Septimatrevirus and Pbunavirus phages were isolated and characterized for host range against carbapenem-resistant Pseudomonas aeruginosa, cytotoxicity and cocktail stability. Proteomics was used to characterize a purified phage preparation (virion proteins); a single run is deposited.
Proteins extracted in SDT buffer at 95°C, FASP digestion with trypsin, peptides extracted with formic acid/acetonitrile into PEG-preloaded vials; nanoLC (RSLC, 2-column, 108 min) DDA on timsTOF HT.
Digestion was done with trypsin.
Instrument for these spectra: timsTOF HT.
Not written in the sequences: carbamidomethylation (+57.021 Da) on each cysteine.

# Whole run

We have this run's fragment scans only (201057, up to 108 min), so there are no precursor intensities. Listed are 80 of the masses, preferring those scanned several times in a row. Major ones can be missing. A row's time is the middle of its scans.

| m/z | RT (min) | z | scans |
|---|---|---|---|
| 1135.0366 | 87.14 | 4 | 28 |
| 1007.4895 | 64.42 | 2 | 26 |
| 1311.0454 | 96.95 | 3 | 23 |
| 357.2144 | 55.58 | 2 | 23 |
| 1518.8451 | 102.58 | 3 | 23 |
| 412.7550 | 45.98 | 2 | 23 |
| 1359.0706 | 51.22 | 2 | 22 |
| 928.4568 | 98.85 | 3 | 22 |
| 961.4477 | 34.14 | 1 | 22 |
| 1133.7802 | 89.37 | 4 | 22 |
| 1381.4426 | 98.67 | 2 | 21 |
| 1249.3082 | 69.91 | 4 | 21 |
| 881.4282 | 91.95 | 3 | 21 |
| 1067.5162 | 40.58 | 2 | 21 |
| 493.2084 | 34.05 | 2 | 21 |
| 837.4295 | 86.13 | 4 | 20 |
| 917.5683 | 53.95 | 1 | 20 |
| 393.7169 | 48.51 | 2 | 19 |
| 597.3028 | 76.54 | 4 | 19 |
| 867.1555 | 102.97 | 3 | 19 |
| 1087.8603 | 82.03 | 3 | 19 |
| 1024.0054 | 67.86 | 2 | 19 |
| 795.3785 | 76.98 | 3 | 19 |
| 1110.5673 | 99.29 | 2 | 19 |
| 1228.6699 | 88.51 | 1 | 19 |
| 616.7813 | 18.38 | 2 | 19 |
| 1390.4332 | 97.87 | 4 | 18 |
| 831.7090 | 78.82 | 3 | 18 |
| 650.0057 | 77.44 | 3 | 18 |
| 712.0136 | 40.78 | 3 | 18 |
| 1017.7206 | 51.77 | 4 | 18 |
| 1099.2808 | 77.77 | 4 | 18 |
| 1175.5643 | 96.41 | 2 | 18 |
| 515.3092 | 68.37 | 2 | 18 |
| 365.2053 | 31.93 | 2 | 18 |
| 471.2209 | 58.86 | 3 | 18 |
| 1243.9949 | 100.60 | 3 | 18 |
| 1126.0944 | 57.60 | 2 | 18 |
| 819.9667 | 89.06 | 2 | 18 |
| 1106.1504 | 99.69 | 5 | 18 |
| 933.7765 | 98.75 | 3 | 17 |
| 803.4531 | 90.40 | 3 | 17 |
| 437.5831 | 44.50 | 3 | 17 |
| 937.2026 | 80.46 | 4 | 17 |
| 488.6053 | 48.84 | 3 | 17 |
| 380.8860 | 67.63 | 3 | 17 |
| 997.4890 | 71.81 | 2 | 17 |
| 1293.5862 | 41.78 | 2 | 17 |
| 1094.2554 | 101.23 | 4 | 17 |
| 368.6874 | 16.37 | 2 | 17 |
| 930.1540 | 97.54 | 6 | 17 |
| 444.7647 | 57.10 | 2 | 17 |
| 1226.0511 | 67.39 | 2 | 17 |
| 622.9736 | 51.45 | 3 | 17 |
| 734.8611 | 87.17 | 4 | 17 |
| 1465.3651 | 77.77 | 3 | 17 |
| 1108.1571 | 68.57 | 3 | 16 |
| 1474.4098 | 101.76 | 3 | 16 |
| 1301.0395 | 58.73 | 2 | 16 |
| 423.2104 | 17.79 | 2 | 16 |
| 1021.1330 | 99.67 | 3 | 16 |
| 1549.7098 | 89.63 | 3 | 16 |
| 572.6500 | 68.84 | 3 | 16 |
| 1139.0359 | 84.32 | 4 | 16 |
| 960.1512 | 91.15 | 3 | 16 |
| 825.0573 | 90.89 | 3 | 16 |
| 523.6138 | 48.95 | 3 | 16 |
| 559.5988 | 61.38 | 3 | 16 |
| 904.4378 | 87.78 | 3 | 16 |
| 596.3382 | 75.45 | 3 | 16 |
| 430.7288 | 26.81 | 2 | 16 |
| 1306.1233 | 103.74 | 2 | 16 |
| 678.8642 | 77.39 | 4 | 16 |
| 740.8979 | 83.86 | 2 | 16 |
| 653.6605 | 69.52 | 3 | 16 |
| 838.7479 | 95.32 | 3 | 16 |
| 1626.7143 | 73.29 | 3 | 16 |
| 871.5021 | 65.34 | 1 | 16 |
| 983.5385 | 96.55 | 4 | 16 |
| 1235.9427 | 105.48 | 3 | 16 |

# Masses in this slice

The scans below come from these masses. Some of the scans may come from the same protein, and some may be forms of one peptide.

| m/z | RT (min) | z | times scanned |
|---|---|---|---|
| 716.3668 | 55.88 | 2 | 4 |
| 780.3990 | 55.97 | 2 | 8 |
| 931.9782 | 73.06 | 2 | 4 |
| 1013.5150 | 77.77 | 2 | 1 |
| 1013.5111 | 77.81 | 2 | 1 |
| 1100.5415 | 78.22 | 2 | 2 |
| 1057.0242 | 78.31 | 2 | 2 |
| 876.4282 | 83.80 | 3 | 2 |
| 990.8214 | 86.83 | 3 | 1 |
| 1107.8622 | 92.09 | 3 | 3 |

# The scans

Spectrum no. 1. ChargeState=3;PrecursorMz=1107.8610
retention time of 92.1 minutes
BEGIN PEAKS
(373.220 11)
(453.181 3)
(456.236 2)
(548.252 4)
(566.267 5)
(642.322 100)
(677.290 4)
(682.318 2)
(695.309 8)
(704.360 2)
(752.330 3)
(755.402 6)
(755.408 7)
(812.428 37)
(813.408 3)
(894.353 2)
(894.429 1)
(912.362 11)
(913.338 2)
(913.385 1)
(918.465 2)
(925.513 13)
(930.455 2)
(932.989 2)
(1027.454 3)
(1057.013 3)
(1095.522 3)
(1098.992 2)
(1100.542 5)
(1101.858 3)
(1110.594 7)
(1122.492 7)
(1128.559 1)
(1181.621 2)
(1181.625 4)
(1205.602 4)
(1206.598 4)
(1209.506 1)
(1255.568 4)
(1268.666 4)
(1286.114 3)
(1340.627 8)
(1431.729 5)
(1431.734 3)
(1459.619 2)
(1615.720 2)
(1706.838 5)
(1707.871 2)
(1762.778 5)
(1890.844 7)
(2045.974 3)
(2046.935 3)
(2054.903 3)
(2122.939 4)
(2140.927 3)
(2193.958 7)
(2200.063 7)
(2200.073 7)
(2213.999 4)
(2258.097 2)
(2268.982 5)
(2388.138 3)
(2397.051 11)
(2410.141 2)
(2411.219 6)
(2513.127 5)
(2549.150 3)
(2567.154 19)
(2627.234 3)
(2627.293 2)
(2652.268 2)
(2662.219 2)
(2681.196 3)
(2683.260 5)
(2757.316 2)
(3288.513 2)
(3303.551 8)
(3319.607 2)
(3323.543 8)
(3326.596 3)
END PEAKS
Peak assignments: 373.220 (y3+ +PTR) | 642.322 (y6+ +PGD) | 755.402 (y7+ +L) | 812.428 (y8+ +G) | 925.513 (y9+ +L) | 1110.594 (y11+ +GQ) | 1181.625 (y12+ +A) | 1268.666 (y13+ +S) | 1431.729 (y14+ +Y) | 1706.838 (y16+ +FQ) | 1057.013 (y20++) | 2200.063 (y21+ +S) | 1100.542 (y21++) | 1205.602 (y23++ +PI) | 2627.234 (y25+ +GC) | 453.181 (b4+) | 566.267 (b5+ +I) | 695.309 (b6+ +E) | 752.330 (b7+ +G) | 912.362 (b8+ +C) | 1122.492 (b10+ +PI) | 1209.506 (b11+ +S) | 1459.619 (b13+ +SY) | 1615.720 (b15+ +GV) | 1762.778 (b16+ +F) | 1890.844 (b17+ +Q) | 2140.927 (b19+ +YS) | 2268.982 (b21+ +AG) | 2397.051 (b22+ +Q) | 2567.154 (b24+ +LG) | 548.252 (b5-H2O+) | 677.290 (b6-H2O+) | 894.353 (b8-H2O+) | 2122.939 (b19-H2O+) | 2193.958 (b20-H2O+) | 2549.150 (b24-H2O+) | 2662.219 (b25-H2O+) | 1101.858 (precursor-H2O+++)
Best candidate: GYMTIEGCPISSYGVFQYSAGQLGLPGDPTR (confident, 99%)

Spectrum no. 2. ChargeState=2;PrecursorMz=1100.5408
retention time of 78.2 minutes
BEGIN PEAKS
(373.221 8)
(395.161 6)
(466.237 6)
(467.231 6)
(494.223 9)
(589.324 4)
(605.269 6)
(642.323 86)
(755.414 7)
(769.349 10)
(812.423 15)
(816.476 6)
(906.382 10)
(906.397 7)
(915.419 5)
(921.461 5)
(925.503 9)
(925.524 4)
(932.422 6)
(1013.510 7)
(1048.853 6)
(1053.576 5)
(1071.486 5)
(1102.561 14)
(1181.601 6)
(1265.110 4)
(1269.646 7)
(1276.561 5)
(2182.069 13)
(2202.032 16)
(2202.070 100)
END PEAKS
Relative to scan 1, this peptide measures about 1121.49 Da lighter. Recurring here: scan 1's y3+, y6+, y7+, y8+ and y9+. Moved by the same mass: scan 1's b15+ to 494.223 (b5+ here), b17+ to 769.349 (b7+ here).
Peak assignments: 373.221 (y3+ +PTR) | 642.323 (y6+ +PGD) | 755.414 (y7+ +L) | 812.423 (y8+ +G) | 925.503 (y9+ +L) | 1053.576 (y10+ +Q) | 1013.510 (y19++) | 395.161 (b4+) | 494.223 (b5+ +V) | 769.349 (b7+ +FQ) | 932.422 (b8+ +Y) | 467.231 (internal-YGVF)
Best candidate: SSYGVFQYSAGQLGLPGDPTR (confident, 99%)

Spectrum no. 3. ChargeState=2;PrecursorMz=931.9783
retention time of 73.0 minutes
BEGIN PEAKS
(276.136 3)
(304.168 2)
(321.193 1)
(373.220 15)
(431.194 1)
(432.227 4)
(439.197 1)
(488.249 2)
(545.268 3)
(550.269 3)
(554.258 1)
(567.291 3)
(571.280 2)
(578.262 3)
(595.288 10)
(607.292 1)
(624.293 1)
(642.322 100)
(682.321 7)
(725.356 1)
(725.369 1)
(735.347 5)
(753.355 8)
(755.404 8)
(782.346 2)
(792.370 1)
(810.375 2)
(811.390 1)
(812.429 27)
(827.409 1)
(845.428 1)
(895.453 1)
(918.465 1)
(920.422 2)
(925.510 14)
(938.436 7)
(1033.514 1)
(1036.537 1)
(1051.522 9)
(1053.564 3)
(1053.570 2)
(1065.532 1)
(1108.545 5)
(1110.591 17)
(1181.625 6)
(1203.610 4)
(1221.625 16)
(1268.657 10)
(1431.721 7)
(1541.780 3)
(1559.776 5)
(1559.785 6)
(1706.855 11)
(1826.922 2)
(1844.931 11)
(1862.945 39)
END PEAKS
Compared with scan 2, this peptide measures about 337.12 Da lighter. Shared peaks include that scan's y3+, y6+, y7+, y8+, y9+ and y10+. Shifted by that mass: scan 2's b7+ to 432.227 (b4+ here), b8+ to 595.288 (b5+ here).
Peak assignments: 373.220 (y3+ +PTR) | 488.249 (y4+ +D) | 545.268 (y5+ +G) | 642.322 (y6+ +P) | 755.404 (y7+ +L) | 812.429 (y8+ +G) | 925.510 (y9+ +L) | 1053.570 (y10+ +Q) | 1110.591 (y11+ +G) | 1181.625 (y12+ +A) | 1268.657 (y13+ +S) | 1431.721 (y14+ +Y) | 1559.785 (y15+ +Q) | 1706.855 (y16+ +F) | 304.168 (b3+ +GVF) | 432.227 (b4+ +Q) | 595.288 (b5+ +Y) | 682.321 (b6+ +S) | 753.355 (b7+ +A) | 810.375 (b8+ +G) | 938.436 (b9+ +Q) | 1051.522 (b10+ +L) | 1108.545 (b11+ +G) | 1221.625 (b12+ +L) | 1036.537 (y10-NH3+) | 1541.780 (y15-H2O+) | 578.262 (b5-NH3+) | 735.347 (b7-H2O+) | 792.370 (b8-H2O+) | 920.422 (b9-H2O+) | 1033.514 (b10-H2O+) | 1203.610 (b12-H2O+) | 567.291 (a5+) | 1862.945 (precursor+) | 276.136 (internal-FQ) | 439.197 (internal-FQY)
Best candidate: GVFQYSAGQLGLPGDPTR (confident, 99%)

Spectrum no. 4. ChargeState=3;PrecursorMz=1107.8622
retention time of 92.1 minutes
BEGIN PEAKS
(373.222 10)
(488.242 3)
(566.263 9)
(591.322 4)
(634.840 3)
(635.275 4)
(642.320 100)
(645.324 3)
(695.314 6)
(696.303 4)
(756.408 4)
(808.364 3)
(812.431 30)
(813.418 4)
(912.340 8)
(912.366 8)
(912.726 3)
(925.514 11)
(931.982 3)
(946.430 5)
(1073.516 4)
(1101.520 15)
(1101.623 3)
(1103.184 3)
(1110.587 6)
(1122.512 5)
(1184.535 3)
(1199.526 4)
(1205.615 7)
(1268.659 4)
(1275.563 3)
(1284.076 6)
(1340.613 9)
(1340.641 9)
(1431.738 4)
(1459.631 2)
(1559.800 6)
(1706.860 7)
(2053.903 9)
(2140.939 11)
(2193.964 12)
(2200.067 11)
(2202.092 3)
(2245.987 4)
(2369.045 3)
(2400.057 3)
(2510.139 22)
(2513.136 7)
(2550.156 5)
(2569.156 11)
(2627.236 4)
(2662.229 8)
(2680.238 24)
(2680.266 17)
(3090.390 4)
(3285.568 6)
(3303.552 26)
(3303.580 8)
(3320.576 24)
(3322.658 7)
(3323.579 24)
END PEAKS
Same precursor as scan 1 and at about the same time. The peaks in common include scan 1's y9+, y11+, y13+, y14+, y16+, y21+, y23++ and y25+.
Peak assignments: 373.222 (y3+ +PTR) | 488.242 (y4+ +D) | 642.320 (y6+ +PG) | 812.431 (y8+ +GL) | 925.514 (y9+ +L) | 1110.587 (y11+ +GQ) | 591.322 (y12++ +A) | 1268.659 (y13+ +S) | 634.840 (y13++) | 1431.738 (y14+ +Y) | 1559.800 (y15+ +Q) | 1706.860 (y16+ +F) | 931.982 (y18++ +GV) | 2200.067 (y21+ +SSY) | 1205.615 (y23++ +PI) | 2627.236 (y25+ +GC) | 566.263 (b5+) | 695.314 (b6+ +E) | 912.366 (b8+ +GC) | 1122.512 (b10+ +PI) | 1459.631 (b13+ +SSY) | 2053.903 (b18+) | 2140.939 (b19+ +S) | 2510.139 (b23+) | 2680.238 (b25+ +GL) | 2193.964 (b20-H2O+) | 2550.156 (b24-NH3+) | 2662.229 (b25-H2O+)
Best candidate: GYMTIEGCPISSYGVFQYSAGQLGLPGDPTR (confident, 99%)

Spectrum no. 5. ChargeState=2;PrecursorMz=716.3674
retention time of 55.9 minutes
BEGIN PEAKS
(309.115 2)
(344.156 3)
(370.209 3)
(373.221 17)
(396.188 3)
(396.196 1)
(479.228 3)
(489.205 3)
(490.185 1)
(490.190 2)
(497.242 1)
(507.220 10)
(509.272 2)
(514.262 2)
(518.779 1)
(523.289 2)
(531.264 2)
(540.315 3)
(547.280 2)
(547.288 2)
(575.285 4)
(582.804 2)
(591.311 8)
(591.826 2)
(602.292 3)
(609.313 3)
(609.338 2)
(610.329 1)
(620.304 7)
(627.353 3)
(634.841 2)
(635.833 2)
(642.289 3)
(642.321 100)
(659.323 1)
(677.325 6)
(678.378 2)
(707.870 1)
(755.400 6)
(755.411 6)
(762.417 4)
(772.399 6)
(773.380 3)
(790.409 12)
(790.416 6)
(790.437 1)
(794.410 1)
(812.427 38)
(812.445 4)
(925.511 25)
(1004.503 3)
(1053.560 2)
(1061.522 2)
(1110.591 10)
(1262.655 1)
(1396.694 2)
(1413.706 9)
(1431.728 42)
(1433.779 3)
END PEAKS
Against scan 3, the neutral mass is about 431.22 Da lighter. Recurring here: that scan's y3+, y6+, y7+, y8+, y9+, y10+ and y11+. Shifted by that mass: that scan's b9+ to 507.220 (b5+ here), b10+ to 620.304 (b6+ here), b11+ to 677.325 (b7+ here), b12+ to 790.409 (b8+ here).
Peak assignments: 373.221 (y3+ +PTR) | 642.321 (y6+ +PGD) | 755.400 (y7+ +L) | 812.427 (y8+ +G) | 925.511 (y9+ +L) | 1053.560 (y10+ +Q) | 1110.591 (y11+ +G) | 591.311 (y12++ +A) | 507.220 (b5+) | 620.304 (b6+ +L) | 677.325 (b7+ +G) | 790.409 (b8+ +L) | 794.410 (y8-H2O+) | 518.779 (y10-NH3++) | 547.288 (y11-NH3++) | 582.804 (y12-NH3++) | 489.205 (b5-H2O+) | 490.190 (b5-NH3+) | 602.292 (b6-H2O+) | 772.399 (b8-H2O+) | 773.380 (b8-NH3+) | 479.228 (a5+) | 762.417 (a8+) | 1431.728 (precursor+) | 344.156 (internal-SAGQ) | 370.209 (internal-AGQL)
Best candidate: YSAGQLGLPGDPTR (confident, 99%)

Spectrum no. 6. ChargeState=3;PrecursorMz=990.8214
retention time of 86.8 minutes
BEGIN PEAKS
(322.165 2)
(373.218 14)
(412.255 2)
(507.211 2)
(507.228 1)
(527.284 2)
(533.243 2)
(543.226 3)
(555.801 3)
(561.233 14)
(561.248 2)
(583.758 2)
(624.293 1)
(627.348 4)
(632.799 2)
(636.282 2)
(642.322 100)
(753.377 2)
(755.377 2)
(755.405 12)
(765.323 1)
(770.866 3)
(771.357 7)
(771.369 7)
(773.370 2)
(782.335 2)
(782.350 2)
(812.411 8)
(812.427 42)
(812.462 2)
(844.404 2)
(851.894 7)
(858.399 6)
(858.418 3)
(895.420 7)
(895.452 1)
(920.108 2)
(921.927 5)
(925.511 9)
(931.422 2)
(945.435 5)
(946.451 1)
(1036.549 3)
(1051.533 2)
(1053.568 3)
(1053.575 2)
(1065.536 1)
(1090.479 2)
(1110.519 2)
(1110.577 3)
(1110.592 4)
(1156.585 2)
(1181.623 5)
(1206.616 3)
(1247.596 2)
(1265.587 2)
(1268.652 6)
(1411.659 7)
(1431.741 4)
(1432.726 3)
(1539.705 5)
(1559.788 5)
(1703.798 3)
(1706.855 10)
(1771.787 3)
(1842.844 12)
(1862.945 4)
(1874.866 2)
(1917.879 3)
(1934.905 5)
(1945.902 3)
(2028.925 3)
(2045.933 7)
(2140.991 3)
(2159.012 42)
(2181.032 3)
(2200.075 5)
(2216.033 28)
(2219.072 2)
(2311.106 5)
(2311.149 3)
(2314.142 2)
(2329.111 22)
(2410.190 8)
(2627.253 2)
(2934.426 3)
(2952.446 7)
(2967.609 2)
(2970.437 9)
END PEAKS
Relative to scan 1, the neutral mass is about 351.12 Da lighter. The peaks in common include that scan's y9+, y11+, y12+, y13+, y14+, y16+, y21+ and y25+. Shifted by that mass: scan 1's b8+ to 561.233 (b5+ here), b10+ to 771.369 (b7+ here), b11+ to 858.399 (b8+ here), b16+ to 1411.659 (b13+ here), b17+ to 1539.705 (b14+ here).
Peak assignments: 373.218 (y3+ +PTR) | 642.322 (y6+ +PGD) | 755.405 (y7+ +L) | 812.427 (y8+ +G) | 925.511 (y9+ +L) | 1053.568 (y10+ +Q) | 527.284 (y10++) | 1110.592 (y11+ +G) | 555.801 (y11++) | 1181.623 (y12+ +A) | 1268.652 (y13+ +S) | 1431.741 (y14+ +Y) | 1559.788 (y15+ +Q) | 1706.855 (y16+ +F) | 1862.945 (y18+ +GV) | 2200.075 (y21+ +SSY) | 2410.190 (y23+ +PI) | 2627.253 (y25+ +GC) | 561.233 (b5+) | 771.369 (b7+ +PI) | 858.399 (b8+ +S) | 945.435 (b9+ +S) | 1411.659 (b13+) | 1539.705 (b14+ +Q) | 1917.879 (b18+) | 2045.933 (b19+ +Q) | 2159.012 (b20+ +L) | 2216.033 (b21+ +G) | 2329.111 (b22+ +L) | 1036.549 (y10-NH3+) | 543.226 (b5-H2O+) | 1090.479 (b10-H2O+) | 1771.787 (b16-H2O+) | 1842.844 (b17-H2O+) | 2028.925 (b19-NH3+) | 2140.991 (b20-H2O+) | 2311.106 (b22-H2O+) | 533.243 (a5+) | 2970.437 (precursor+) | 412.255 (internal-QLGL)
Best candidate: TIEGCPISSYGVFQYSAGQLGLPGDPTR (confident, 99%)

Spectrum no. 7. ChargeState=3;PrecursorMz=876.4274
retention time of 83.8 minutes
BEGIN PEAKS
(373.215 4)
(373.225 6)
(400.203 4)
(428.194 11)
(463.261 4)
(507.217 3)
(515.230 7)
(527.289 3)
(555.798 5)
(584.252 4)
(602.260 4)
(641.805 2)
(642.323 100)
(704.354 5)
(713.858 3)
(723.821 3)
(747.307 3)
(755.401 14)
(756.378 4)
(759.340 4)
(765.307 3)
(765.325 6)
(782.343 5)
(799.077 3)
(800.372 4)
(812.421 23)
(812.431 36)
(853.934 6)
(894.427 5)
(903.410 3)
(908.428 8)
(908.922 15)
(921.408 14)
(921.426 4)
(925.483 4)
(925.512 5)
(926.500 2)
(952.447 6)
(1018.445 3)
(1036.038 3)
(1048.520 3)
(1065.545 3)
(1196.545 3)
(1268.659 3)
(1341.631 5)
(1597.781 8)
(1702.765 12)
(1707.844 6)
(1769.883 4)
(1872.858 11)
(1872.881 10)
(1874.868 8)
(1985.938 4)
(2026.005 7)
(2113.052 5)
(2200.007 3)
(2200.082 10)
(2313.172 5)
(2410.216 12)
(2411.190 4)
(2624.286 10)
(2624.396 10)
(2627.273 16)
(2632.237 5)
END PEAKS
Compared with scan 6, the neutral mass is about 343.18 Da lighter. Shared peaks include scan 6's y7+, y8+, y9+, y10++, y11++, y13+, y21+ and y23+. Shifted by that mass: scan 6's b7+ to 428.194 (b4+ here), b8+ to 515.230 (b5+ here), b9+ to 602.260 (b6+ here), b14+ to 1196.545 (b11+ here), b19+ to 1702.765 (b16+ here).
Peak assignments: 373.215 (y3+ +PTR) | 642.323 (y6+ +PGD) | 755.401 (y7+ +L) | 812.431 (y8+ +G) | 925.512 (y9+ +L) | 463.261 (y9++) | 527.289 (y10++ +Q) | 555.798 (y11++ +G) | 1268.659 (y13+ +SA) | 853.934 (y16++ +FQY) | 2026.005 (y19+ +YGV) | 2113.052 (y20+ +S) | 2200.082 (y21+ +S) | 2313.172 (y22+ +I) | 2410.216 (y23+ +P) | 428.194 (b4+) | 515.230 (b5+ +S) | 602.260 (b6+ +S) | 765.325 (b7+ +Y) | 921.408 (b9+ +GV) | 1196.545 (b11+ +FQ) | 1702.765 (b16+) | 1872.858 (b18+ +LG) | 1985.938 (b19+ +L) | 1048.520 (y20-NH3++) | 584.252 (b6-H2O+) | 747.307 (b7-H2O+) | 903.410 (b9-H2O+) | 400.203 (a4+) | 2627.273 (precursor+)
Best candidate: GCPISSYGVFQYSAGQLGLPGDPTR (confident, 99%)

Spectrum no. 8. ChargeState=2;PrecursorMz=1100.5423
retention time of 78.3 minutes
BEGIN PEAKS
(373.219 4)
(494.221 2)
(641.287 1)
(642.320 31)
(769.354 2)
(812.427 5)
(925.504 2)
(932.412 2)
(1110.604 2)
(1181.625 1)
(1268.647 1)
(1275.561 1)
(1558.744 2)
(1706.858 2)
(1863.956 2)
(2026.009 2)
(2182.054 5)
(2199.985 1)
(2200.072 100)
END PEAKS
The same precursor as scan 2 and at about the same time. Shared peaks include that scan's b5+, b7+, b8+, y3+, y6+, y8+ and y9+.
Peak assignments: 373.219 (y3+ +PTR) | 642.320 (y6+ +PGD) | 812.427 (y8+ +GL) | 925.504 (y9+ +L) | 1110.604 (y11+ +GQ) | 1181.625 (y12+ +A) | 1268.647 (y13+ +S) | 1706.858 (y16+ +FQY) | 2026.009 (y19+ +YGV) | 494.221 (b5+) | 641.287 (b6+ +F) | 769.354 (b7+ +Q) | 932.412 (b8+ +Y) | 1275.561 (b12+) | 1558.744 (b15+ +LGL) | 2200.072 (precursor+)
Best candidate: SSYGVFQYSAGQLGLPGDPTR (confident, 99%)

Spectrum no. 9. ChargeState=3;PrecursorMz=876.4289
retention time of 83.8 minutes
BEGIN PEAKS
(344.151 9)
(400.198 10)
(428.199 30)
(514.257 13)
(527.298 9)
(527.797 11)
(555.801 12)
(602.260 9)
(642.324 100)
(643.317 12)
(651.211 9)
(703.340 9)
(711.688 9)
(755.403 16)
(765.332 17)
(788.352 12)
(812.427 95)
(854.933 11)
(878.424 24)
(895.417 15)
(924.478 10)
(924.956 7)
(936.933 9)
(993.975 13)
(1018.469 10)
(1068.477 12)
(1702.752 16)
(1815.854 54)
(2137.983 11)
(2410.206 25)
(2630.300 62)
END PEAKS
Same precursor as scan 7 and at about the same time. Recurring here: that scan's b7+, b16+, y6+, y7+, y8+, y10++, y11++ and y23+.
Peak assignments: 642.324 (y6+) | 755.403 (y7+ +L) | 812.427 (y8+ +G) | 527.298 (y10++ +QL) | 555.801 (y11++ +G) | 2410.206 (y23+) | 428.199 (b4+) | 602.260 (b6+ +SS) | 765.332 (b7+ +Y) | 1068.477 (b10+ +GVF) | 1702.752 (b16+) | 1815.854 (b17+ +L) | 527.797 (y10++ M+1)
Best candidate: GCPISSYGVFQYSAGQLGLPGDPTR (fairly confident, 90%)

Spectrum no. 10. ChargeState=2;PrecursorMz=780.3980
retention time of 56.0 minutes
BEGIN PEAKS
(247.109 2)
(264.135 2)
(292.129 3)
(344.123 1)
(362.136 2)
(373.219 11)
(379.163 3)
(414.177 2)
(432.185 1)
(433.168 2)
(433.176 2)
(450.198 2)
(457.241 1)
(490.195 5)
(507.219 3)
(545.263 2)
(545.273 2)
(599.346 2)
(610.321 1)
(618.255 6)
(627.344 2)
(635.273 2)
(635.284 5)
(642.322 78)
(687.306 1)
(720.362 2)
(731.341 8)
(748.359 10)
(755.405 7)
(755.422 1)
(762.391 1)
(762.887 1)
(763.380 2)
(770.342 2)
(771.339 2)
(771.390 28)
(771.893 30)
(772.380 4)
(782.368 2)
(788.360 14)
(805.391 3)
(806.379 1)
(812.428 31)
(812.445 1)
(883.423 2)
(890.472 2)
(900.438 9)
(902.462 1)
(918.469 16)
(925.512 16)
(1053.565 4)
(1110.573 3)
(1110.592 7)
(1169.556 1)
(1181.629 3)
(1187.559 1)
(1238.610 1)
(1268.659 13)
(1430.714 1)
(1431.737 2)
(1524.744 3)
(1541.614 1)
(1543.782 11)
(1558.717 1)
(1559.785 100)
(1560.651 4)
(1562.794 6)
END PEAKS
Compared with scan 5, the neutral mass is about 128.06 Da heavier. The peaks in common include that scan's y3+, y6+, y7+, y8+, y9+, y10+ and y11+. Shifted by that mass: scan 5's b5+ to 635.273 (b6+ here), b6+ to 748.359 (b7+ here), b7+ to 805.391 (b8+ here), b8+ to 918.469 (b9+ here).
Peak assignments: 373.219 (y3+ +PTR) | 545.263 (y5+ +GD) | 642.322 (y6+ +P) | 755.405 (y7+ +L) | 812.428 (y8+ +G) | 925.512 (y9+ +L) | 1053.565 (y10+ +Q) | 1110.592 (y11+ +G) | 1181.629 (y12+ +A) | 1268.659 (y13+ +S) | 1431.737 (y14+ +Y) | 292.129 (b2+ +QY) | 379.163 (b3+ +S) | 450.198 (b4+ +A) | 507.219 (b5+ +G) | 635.273 (b6+ +Q) | 748.359 (b7+ +L) | 805.391 (b8+ +G) | 918.469 (b9+ +L) | 1187.559 (b12+ +PGD) | 362.136 (b3-NH3+) | 432.185 (b4-H2O+) | 433.168 (b4-NH3+) | 490.195 (b5-NH3+) | 618.255 (b6-NH3+) | 731.341 (b7-NH3+) | 788.360 (b8-NH3+) | 1169.556 (b12-H2O+) | 264.135 (a2+) | 890.472 (a9+) | 771.390 (precursor-H2O++) | 1559.785 (precursor+) | 771.893 (precursor-H2O++ M+1)
Best candidate: QYSAGQLGLPGDPTR (confident, 99%)

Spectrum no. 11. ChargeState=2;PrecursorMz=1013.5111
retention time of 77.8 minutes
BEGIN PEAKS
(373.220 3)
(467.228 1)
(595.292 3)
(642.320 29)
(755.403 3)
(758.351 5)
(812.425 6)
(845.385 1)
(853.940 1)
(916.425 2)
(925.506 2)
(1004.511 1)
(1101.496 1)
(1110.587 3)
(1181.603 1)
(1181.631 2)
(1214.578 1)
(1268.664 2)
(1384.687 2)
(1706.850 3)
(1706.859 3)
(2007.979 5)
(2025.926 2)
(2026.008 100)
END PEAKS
Against scan 3, the neutral mass is about 163.07 Da heavier. Recurring here: that scan's y6+, y7+, y8+, y9+, y11+, y12+, y13+ and y16+. Moved by the same mass: scan 3's b3+ to 467.228 (b4+ here), b4+ to 595.292 (b5+ here), b5+ to 758.351 (b6+ here), b6+ to 845.385 (b7+ here), b7+ to 916.425 (b8+ here).
Peak assignments: 373.220 (y3+ +PTR) | 642.320 (y6+ +PGD) | 755.403 (y7+ +L) | 812.425 (y8+ +G) | 925.506 (y9+ +L) | 1110.587 (y11+ +GQ) | 1181.631 (y12+ +A) | 1268.664 (y13+ +S) | 1706.850 (y16+ +FQY) | 853.940 (y16++) | 467.228 (b4+) | 595.292 (b5+ +Q) | 758.351 (b6+ +Y) | 845.385 (b7+ +S) | 916.425 (b8+ +A) | 1101.496 (b10+ +GQ) | 1214.578 (b11+ +L) | 1384.687 (b13+ +GL) | 1004.511 (precursor-H2O++) | 2026.008 (precursor+)
Best candidate: YGVFQYSAGQLGLPGDPTR (confident, 99%)

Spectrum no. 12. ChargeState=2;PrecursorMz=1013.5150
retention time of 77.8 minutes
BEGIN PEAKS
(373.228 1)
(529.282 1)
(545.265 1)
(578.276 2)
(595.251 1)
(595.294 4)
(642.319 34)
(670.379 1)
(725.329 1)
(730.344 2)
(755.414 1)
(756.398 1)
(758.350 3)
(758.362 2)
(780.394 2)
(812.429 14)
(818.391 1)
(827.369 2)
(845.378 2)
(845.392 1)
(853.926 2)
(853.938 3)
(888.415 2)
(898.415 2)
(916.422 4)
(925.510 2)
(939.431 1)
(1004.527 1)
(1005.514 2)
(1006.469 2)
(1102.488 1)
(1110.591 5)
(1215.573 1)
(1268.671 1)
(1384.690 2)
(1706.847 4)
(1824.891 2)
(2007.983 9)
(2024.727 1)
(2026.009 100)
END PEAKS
The same precursor as scan 11 and at about the same time. The peaks in common include scan 11's y6+, y7+, y8+, y9+, y11+, y13+, y16+ and y16++.
Peak assignments: 545.265 (y5+) | 642.319 (y6+ +P) | 755.414 (y7+ +L) | 812.429 (y8+ +G) | 925.510 (y9+ +L) | 1110.591 (y11+ +GQ) | 1268.671 (y13+ +SA) | 780.394 (y15++ +QY) | 1706.847 (y16+ +F) | 853.926 (y16++) | 595.294 (b5+) | 758.350 (b6+ +Y) | 845.378 (b7+ +S) | 916.422 (b8+ +A) | 1384.690 (b13+) | 827.369 (b7-H2O+) | 898.415 (b8-H2O+) | 2026.009 (precursor+)
Best candidate: YGVFQYSAGQLGLPGDPTR (confident, 99%)

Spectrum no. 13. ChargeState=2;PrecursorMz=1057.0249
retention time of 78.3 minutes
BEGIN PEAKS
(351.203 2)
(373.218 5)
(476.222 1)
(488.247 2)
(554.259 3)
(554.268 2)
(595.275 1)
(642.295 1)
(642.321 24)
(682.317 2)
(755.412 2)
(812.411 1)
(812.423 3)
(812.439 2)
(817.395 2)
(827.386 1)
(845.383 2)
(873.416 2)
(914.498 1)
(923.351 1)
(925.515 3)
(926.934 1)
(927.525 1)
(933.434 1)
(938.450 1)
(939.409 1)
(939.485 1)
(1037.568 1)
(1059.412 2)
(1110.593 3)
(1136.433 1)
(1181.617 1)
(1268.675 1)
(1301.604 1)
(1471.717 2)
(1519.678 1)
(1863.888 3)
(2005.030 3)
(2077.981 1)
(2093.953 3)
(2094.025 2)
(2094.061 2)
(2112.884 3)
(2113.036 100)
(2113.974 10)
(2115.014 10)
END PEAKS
Compared with scan 12, the neutral mass is about 87.02 Da heavier. Shared peaks include that scan's y6+, y7+, y8+, y9+, y11+ and y13+. Shifted by that mass: scan 12's b5+ to 682.317 (b6+ here), b6+ to 845.383 (b7+ here), b13+ to 1471.717 (b14+ here).
Peak assignments: 373.218 (y3+ +PTR) | 488.247 (y4+ +D) | 642.321 (y6+ +PG) | 755.412 (y7+ +L) | 812.423 (y8+ +G) | 925.515 (y9+ +L) | 1110.593 (y11+ +GQ) | 1181.617 (y12+ +A) | 1268.675 (y13+ +S) | 554.259 (b5+) | 682.317 (b6+ +Q) | 845.383 (b7+ +Y) | 1301.604 (b12+) | 1471.717 (b14+ +GL) | 2113.036 (precursor+)
Best candidate: SYGVFQYSAGQLGLPGDPTR (confident, 99%)

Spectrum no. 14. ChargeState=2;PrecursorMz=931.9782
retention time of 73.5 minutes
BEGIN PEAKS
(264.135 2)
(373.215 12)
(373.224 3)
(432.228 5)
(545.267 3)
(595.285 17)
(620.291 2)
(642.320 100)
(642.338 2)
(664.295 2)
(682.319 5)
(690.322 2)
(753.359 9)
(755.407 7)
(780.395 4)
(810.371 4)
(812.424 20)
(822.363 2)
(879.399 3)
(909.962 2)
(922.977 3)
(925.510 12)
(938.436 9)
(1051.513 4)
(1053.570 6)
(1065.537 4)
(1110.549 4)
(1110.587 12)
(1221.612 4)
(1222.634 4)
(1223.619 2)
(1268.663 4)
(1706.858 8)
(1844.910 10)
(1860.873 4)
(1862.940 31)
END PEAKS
The same precursor as scan 3. The peaks in common include that scan's y6+, y7+, y8+, y9+, y10+, y11+, y13+ and y16+.
Peak assignments: 373.224 (y3+ +PTR) | 545.267 (y5+ +GD) | 642.320 (y6+ +P) | 755.407 (y7+ +L) | 812.424 (y8+ +G) | 925.510 (y9+ +L) | 1053.570 (y10+ +Q) | 1110.587 (y11+ +G) | 1268.663 (y13+ +SA) | 780.395 (y15++ +QY) | 1706.858 (y16+ +F) | 432.228 (b4+) | 595.285 (b5+ +Y) | 682.319 (b6+ +S) | 753.359 (b7+ +A) | 810.371 (b8+ +G) | 938.436 (b9+ +Q) | 1051.513 (b10+ +L) | 1221.612 (b12+ +GL) | 922.977 (precursor-H2O++) | 1862.940 (precursor+)
Best candidate: GVFQYSAGQLGLPGDPTR (confident, 99%)

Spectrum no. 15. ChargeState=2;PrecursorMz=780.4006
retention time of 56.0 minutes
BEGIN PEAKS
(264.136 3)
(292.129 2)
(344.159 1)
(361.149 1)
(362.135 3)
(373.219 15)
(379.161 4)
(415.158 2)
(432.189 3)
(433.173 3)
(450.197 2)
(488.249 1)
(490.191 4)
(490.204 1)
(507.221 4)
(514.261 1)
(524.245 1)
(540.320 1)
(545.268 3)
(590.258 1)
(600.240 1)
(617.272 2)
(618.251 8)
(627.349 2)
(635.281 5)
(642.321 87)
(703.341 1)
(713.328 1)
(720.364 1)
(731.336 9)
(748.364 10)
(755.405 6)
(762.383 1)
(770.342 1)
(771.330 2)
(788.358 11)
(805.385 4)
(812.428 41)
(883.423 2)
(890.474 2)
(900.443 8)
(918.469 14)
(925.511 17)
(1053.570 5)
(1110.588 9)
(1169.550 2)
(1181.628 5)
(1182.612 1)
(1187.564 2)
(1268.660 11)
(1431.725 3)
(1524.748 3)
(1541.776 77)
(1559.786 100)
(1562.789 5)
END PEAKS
Same precursor as scan 10 and at about the same time. The peaks in common include scan 10's y7+, y8+, y9+, y10+, y11+, y12+, y13+ and y14+.
Peak assignments: 373.219 (y3+ +PTR) | 488.249 (y4+ +D) | 545.268 (y5+ +G) | 642.321 (y6+ +P) | 755.405 (y7+ +L) | 812.428 (y8+ +G) | 925.511 (y9+ +L) | 1053.570 (y10+ +Q) | 1110.588 (y11+ +G) | 1181.628 (y12+ +A) | 1268.660 (y13+ +S) | 1431.725 (y14+ +Y) | 292.129 (b2+ +QY) | 379.161 (b3+ +S) | 450.197 (b4+ +A) | 507.221 (b5+ +G) | 635.281 (b6+ +Q) | 748.364 (b7+ +L) | 805.385 (b8+ +G) | 918.469 (b9+ +L) | 1187.564 (b12+ +PGD) | 361.149 (b3-H2O+) | 362.135 (b3-NH3+) | 432.189 (b4-H2O+) | 433.173 (b4-NH3+) | 490.191 (b5-NH3+) | 617.272 (b6-H2O+) | 618.251 (b6-NH3+) | 731.336 (b7-NH3+) | 788.358 (b8-NH3+) | 1169.550 (b12-H2O+) | 264.136 (a2+) | 720.364 (a7+) | 890.474 (a9+) | 1559.786 (precursor+) | 344.159 (internal-SAGQ)
Best candidate: QYSAGQLGLPGDPTR (confident, 99%)

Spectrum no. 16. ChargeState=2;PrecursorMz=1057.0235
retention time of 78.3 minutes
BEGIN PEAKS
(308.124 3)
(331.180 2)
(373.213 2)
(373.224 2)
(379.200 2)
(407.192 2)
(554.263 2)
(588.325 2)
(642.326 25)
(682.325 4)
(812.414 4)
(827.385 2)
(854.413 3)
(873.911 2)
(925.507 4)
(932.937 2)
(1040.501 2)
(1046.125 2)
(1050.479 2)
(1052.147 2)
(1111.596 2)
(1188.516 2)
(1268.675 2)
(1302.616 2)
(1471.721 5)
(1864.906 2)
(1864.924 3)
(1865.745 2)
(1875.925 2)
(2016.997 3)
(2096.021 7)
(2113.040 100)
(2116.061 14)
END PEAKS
Same precursor as scan 13 and at about the same time. Recurring here: scan 13's b5+, b6+, b14+, y3+, y6+, y8+, y9+ and y13+.
Peak assignments: 373.224 (y3+ +PTR) | 642.326 (y6+ +PGD) | 812.414 (y8+ +GL) | 925.507 (y9+ +L) | 1268.675 (y13+) | 308.124 (b3+ +SYG) | 407.192 (b4+ +V) | 554.263 (b5+ +F) | 682.325 (b6+ +Q) | 1188.516 (b11+) | 1471.721 (b14+ +LGL) | 827.385 (b7-H2O+) | 379.200 (a4+) | 2113.040 (precursor+)
Best candidate: SYGVFQYSAGQLGLPGDPTR (fairly confident, 90%)

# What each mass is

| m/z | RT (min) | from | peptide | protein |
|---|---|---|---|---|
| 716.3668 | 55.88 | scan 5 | YSAGQLGLPGDPTR | Virion protein (A0A6M4B745) |
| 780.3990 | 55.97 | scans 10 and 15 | QYSAGQLGLPGDPTR | Virion protein (A0A6M4B745) |
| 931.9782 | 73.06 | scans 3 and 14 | GVFQYSAGQLGLPGDPTR | Virion protein (A0A6M4B745) |
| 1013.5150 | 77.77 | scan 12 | YGVFQYSAGQLGLPGDPTR | Virion protein (A0A6M4B745) |
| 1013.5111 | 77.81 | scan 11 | YGVFQYSAGQLGLPGDPTR | Virion protein (A0A6M4B745) |
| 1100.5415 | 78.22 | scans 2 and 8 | SSYGVFQYSAGQLGLPGDPTR | Virion protein (A0A6M4B745) |
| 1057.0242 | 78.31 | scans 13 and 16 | SYGVFQYSAGQLGLPGDPTR | Virion protein (A0A6M4B745) |
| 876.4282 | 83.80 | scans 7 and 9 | GCPISSYGVFQYSAGQLGLPGDPTR | Virion protein (A0A6M4B745) |
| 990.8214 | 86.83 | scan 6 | TIEGCPISSYGVFQYSAGQLGLPGDPTR | Virion protein (A0A6M4B745) |
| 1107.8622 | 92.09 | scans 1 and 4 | GYMTIEGCPISSYGVFQYSAGQLGLPGDPTR | Virion protein (A0A6M4B745) |

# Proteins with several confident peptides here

- Scans 1, 2, 3, 4, 5, 6, 7, 8, 9, 10, 11, 12, 13, 14, 15 and 16: 9 peptides of Virion protein (A0A6M4B745, Pseudomonas phage Epa15). These scans cover residues 12-42 of its 477 residues.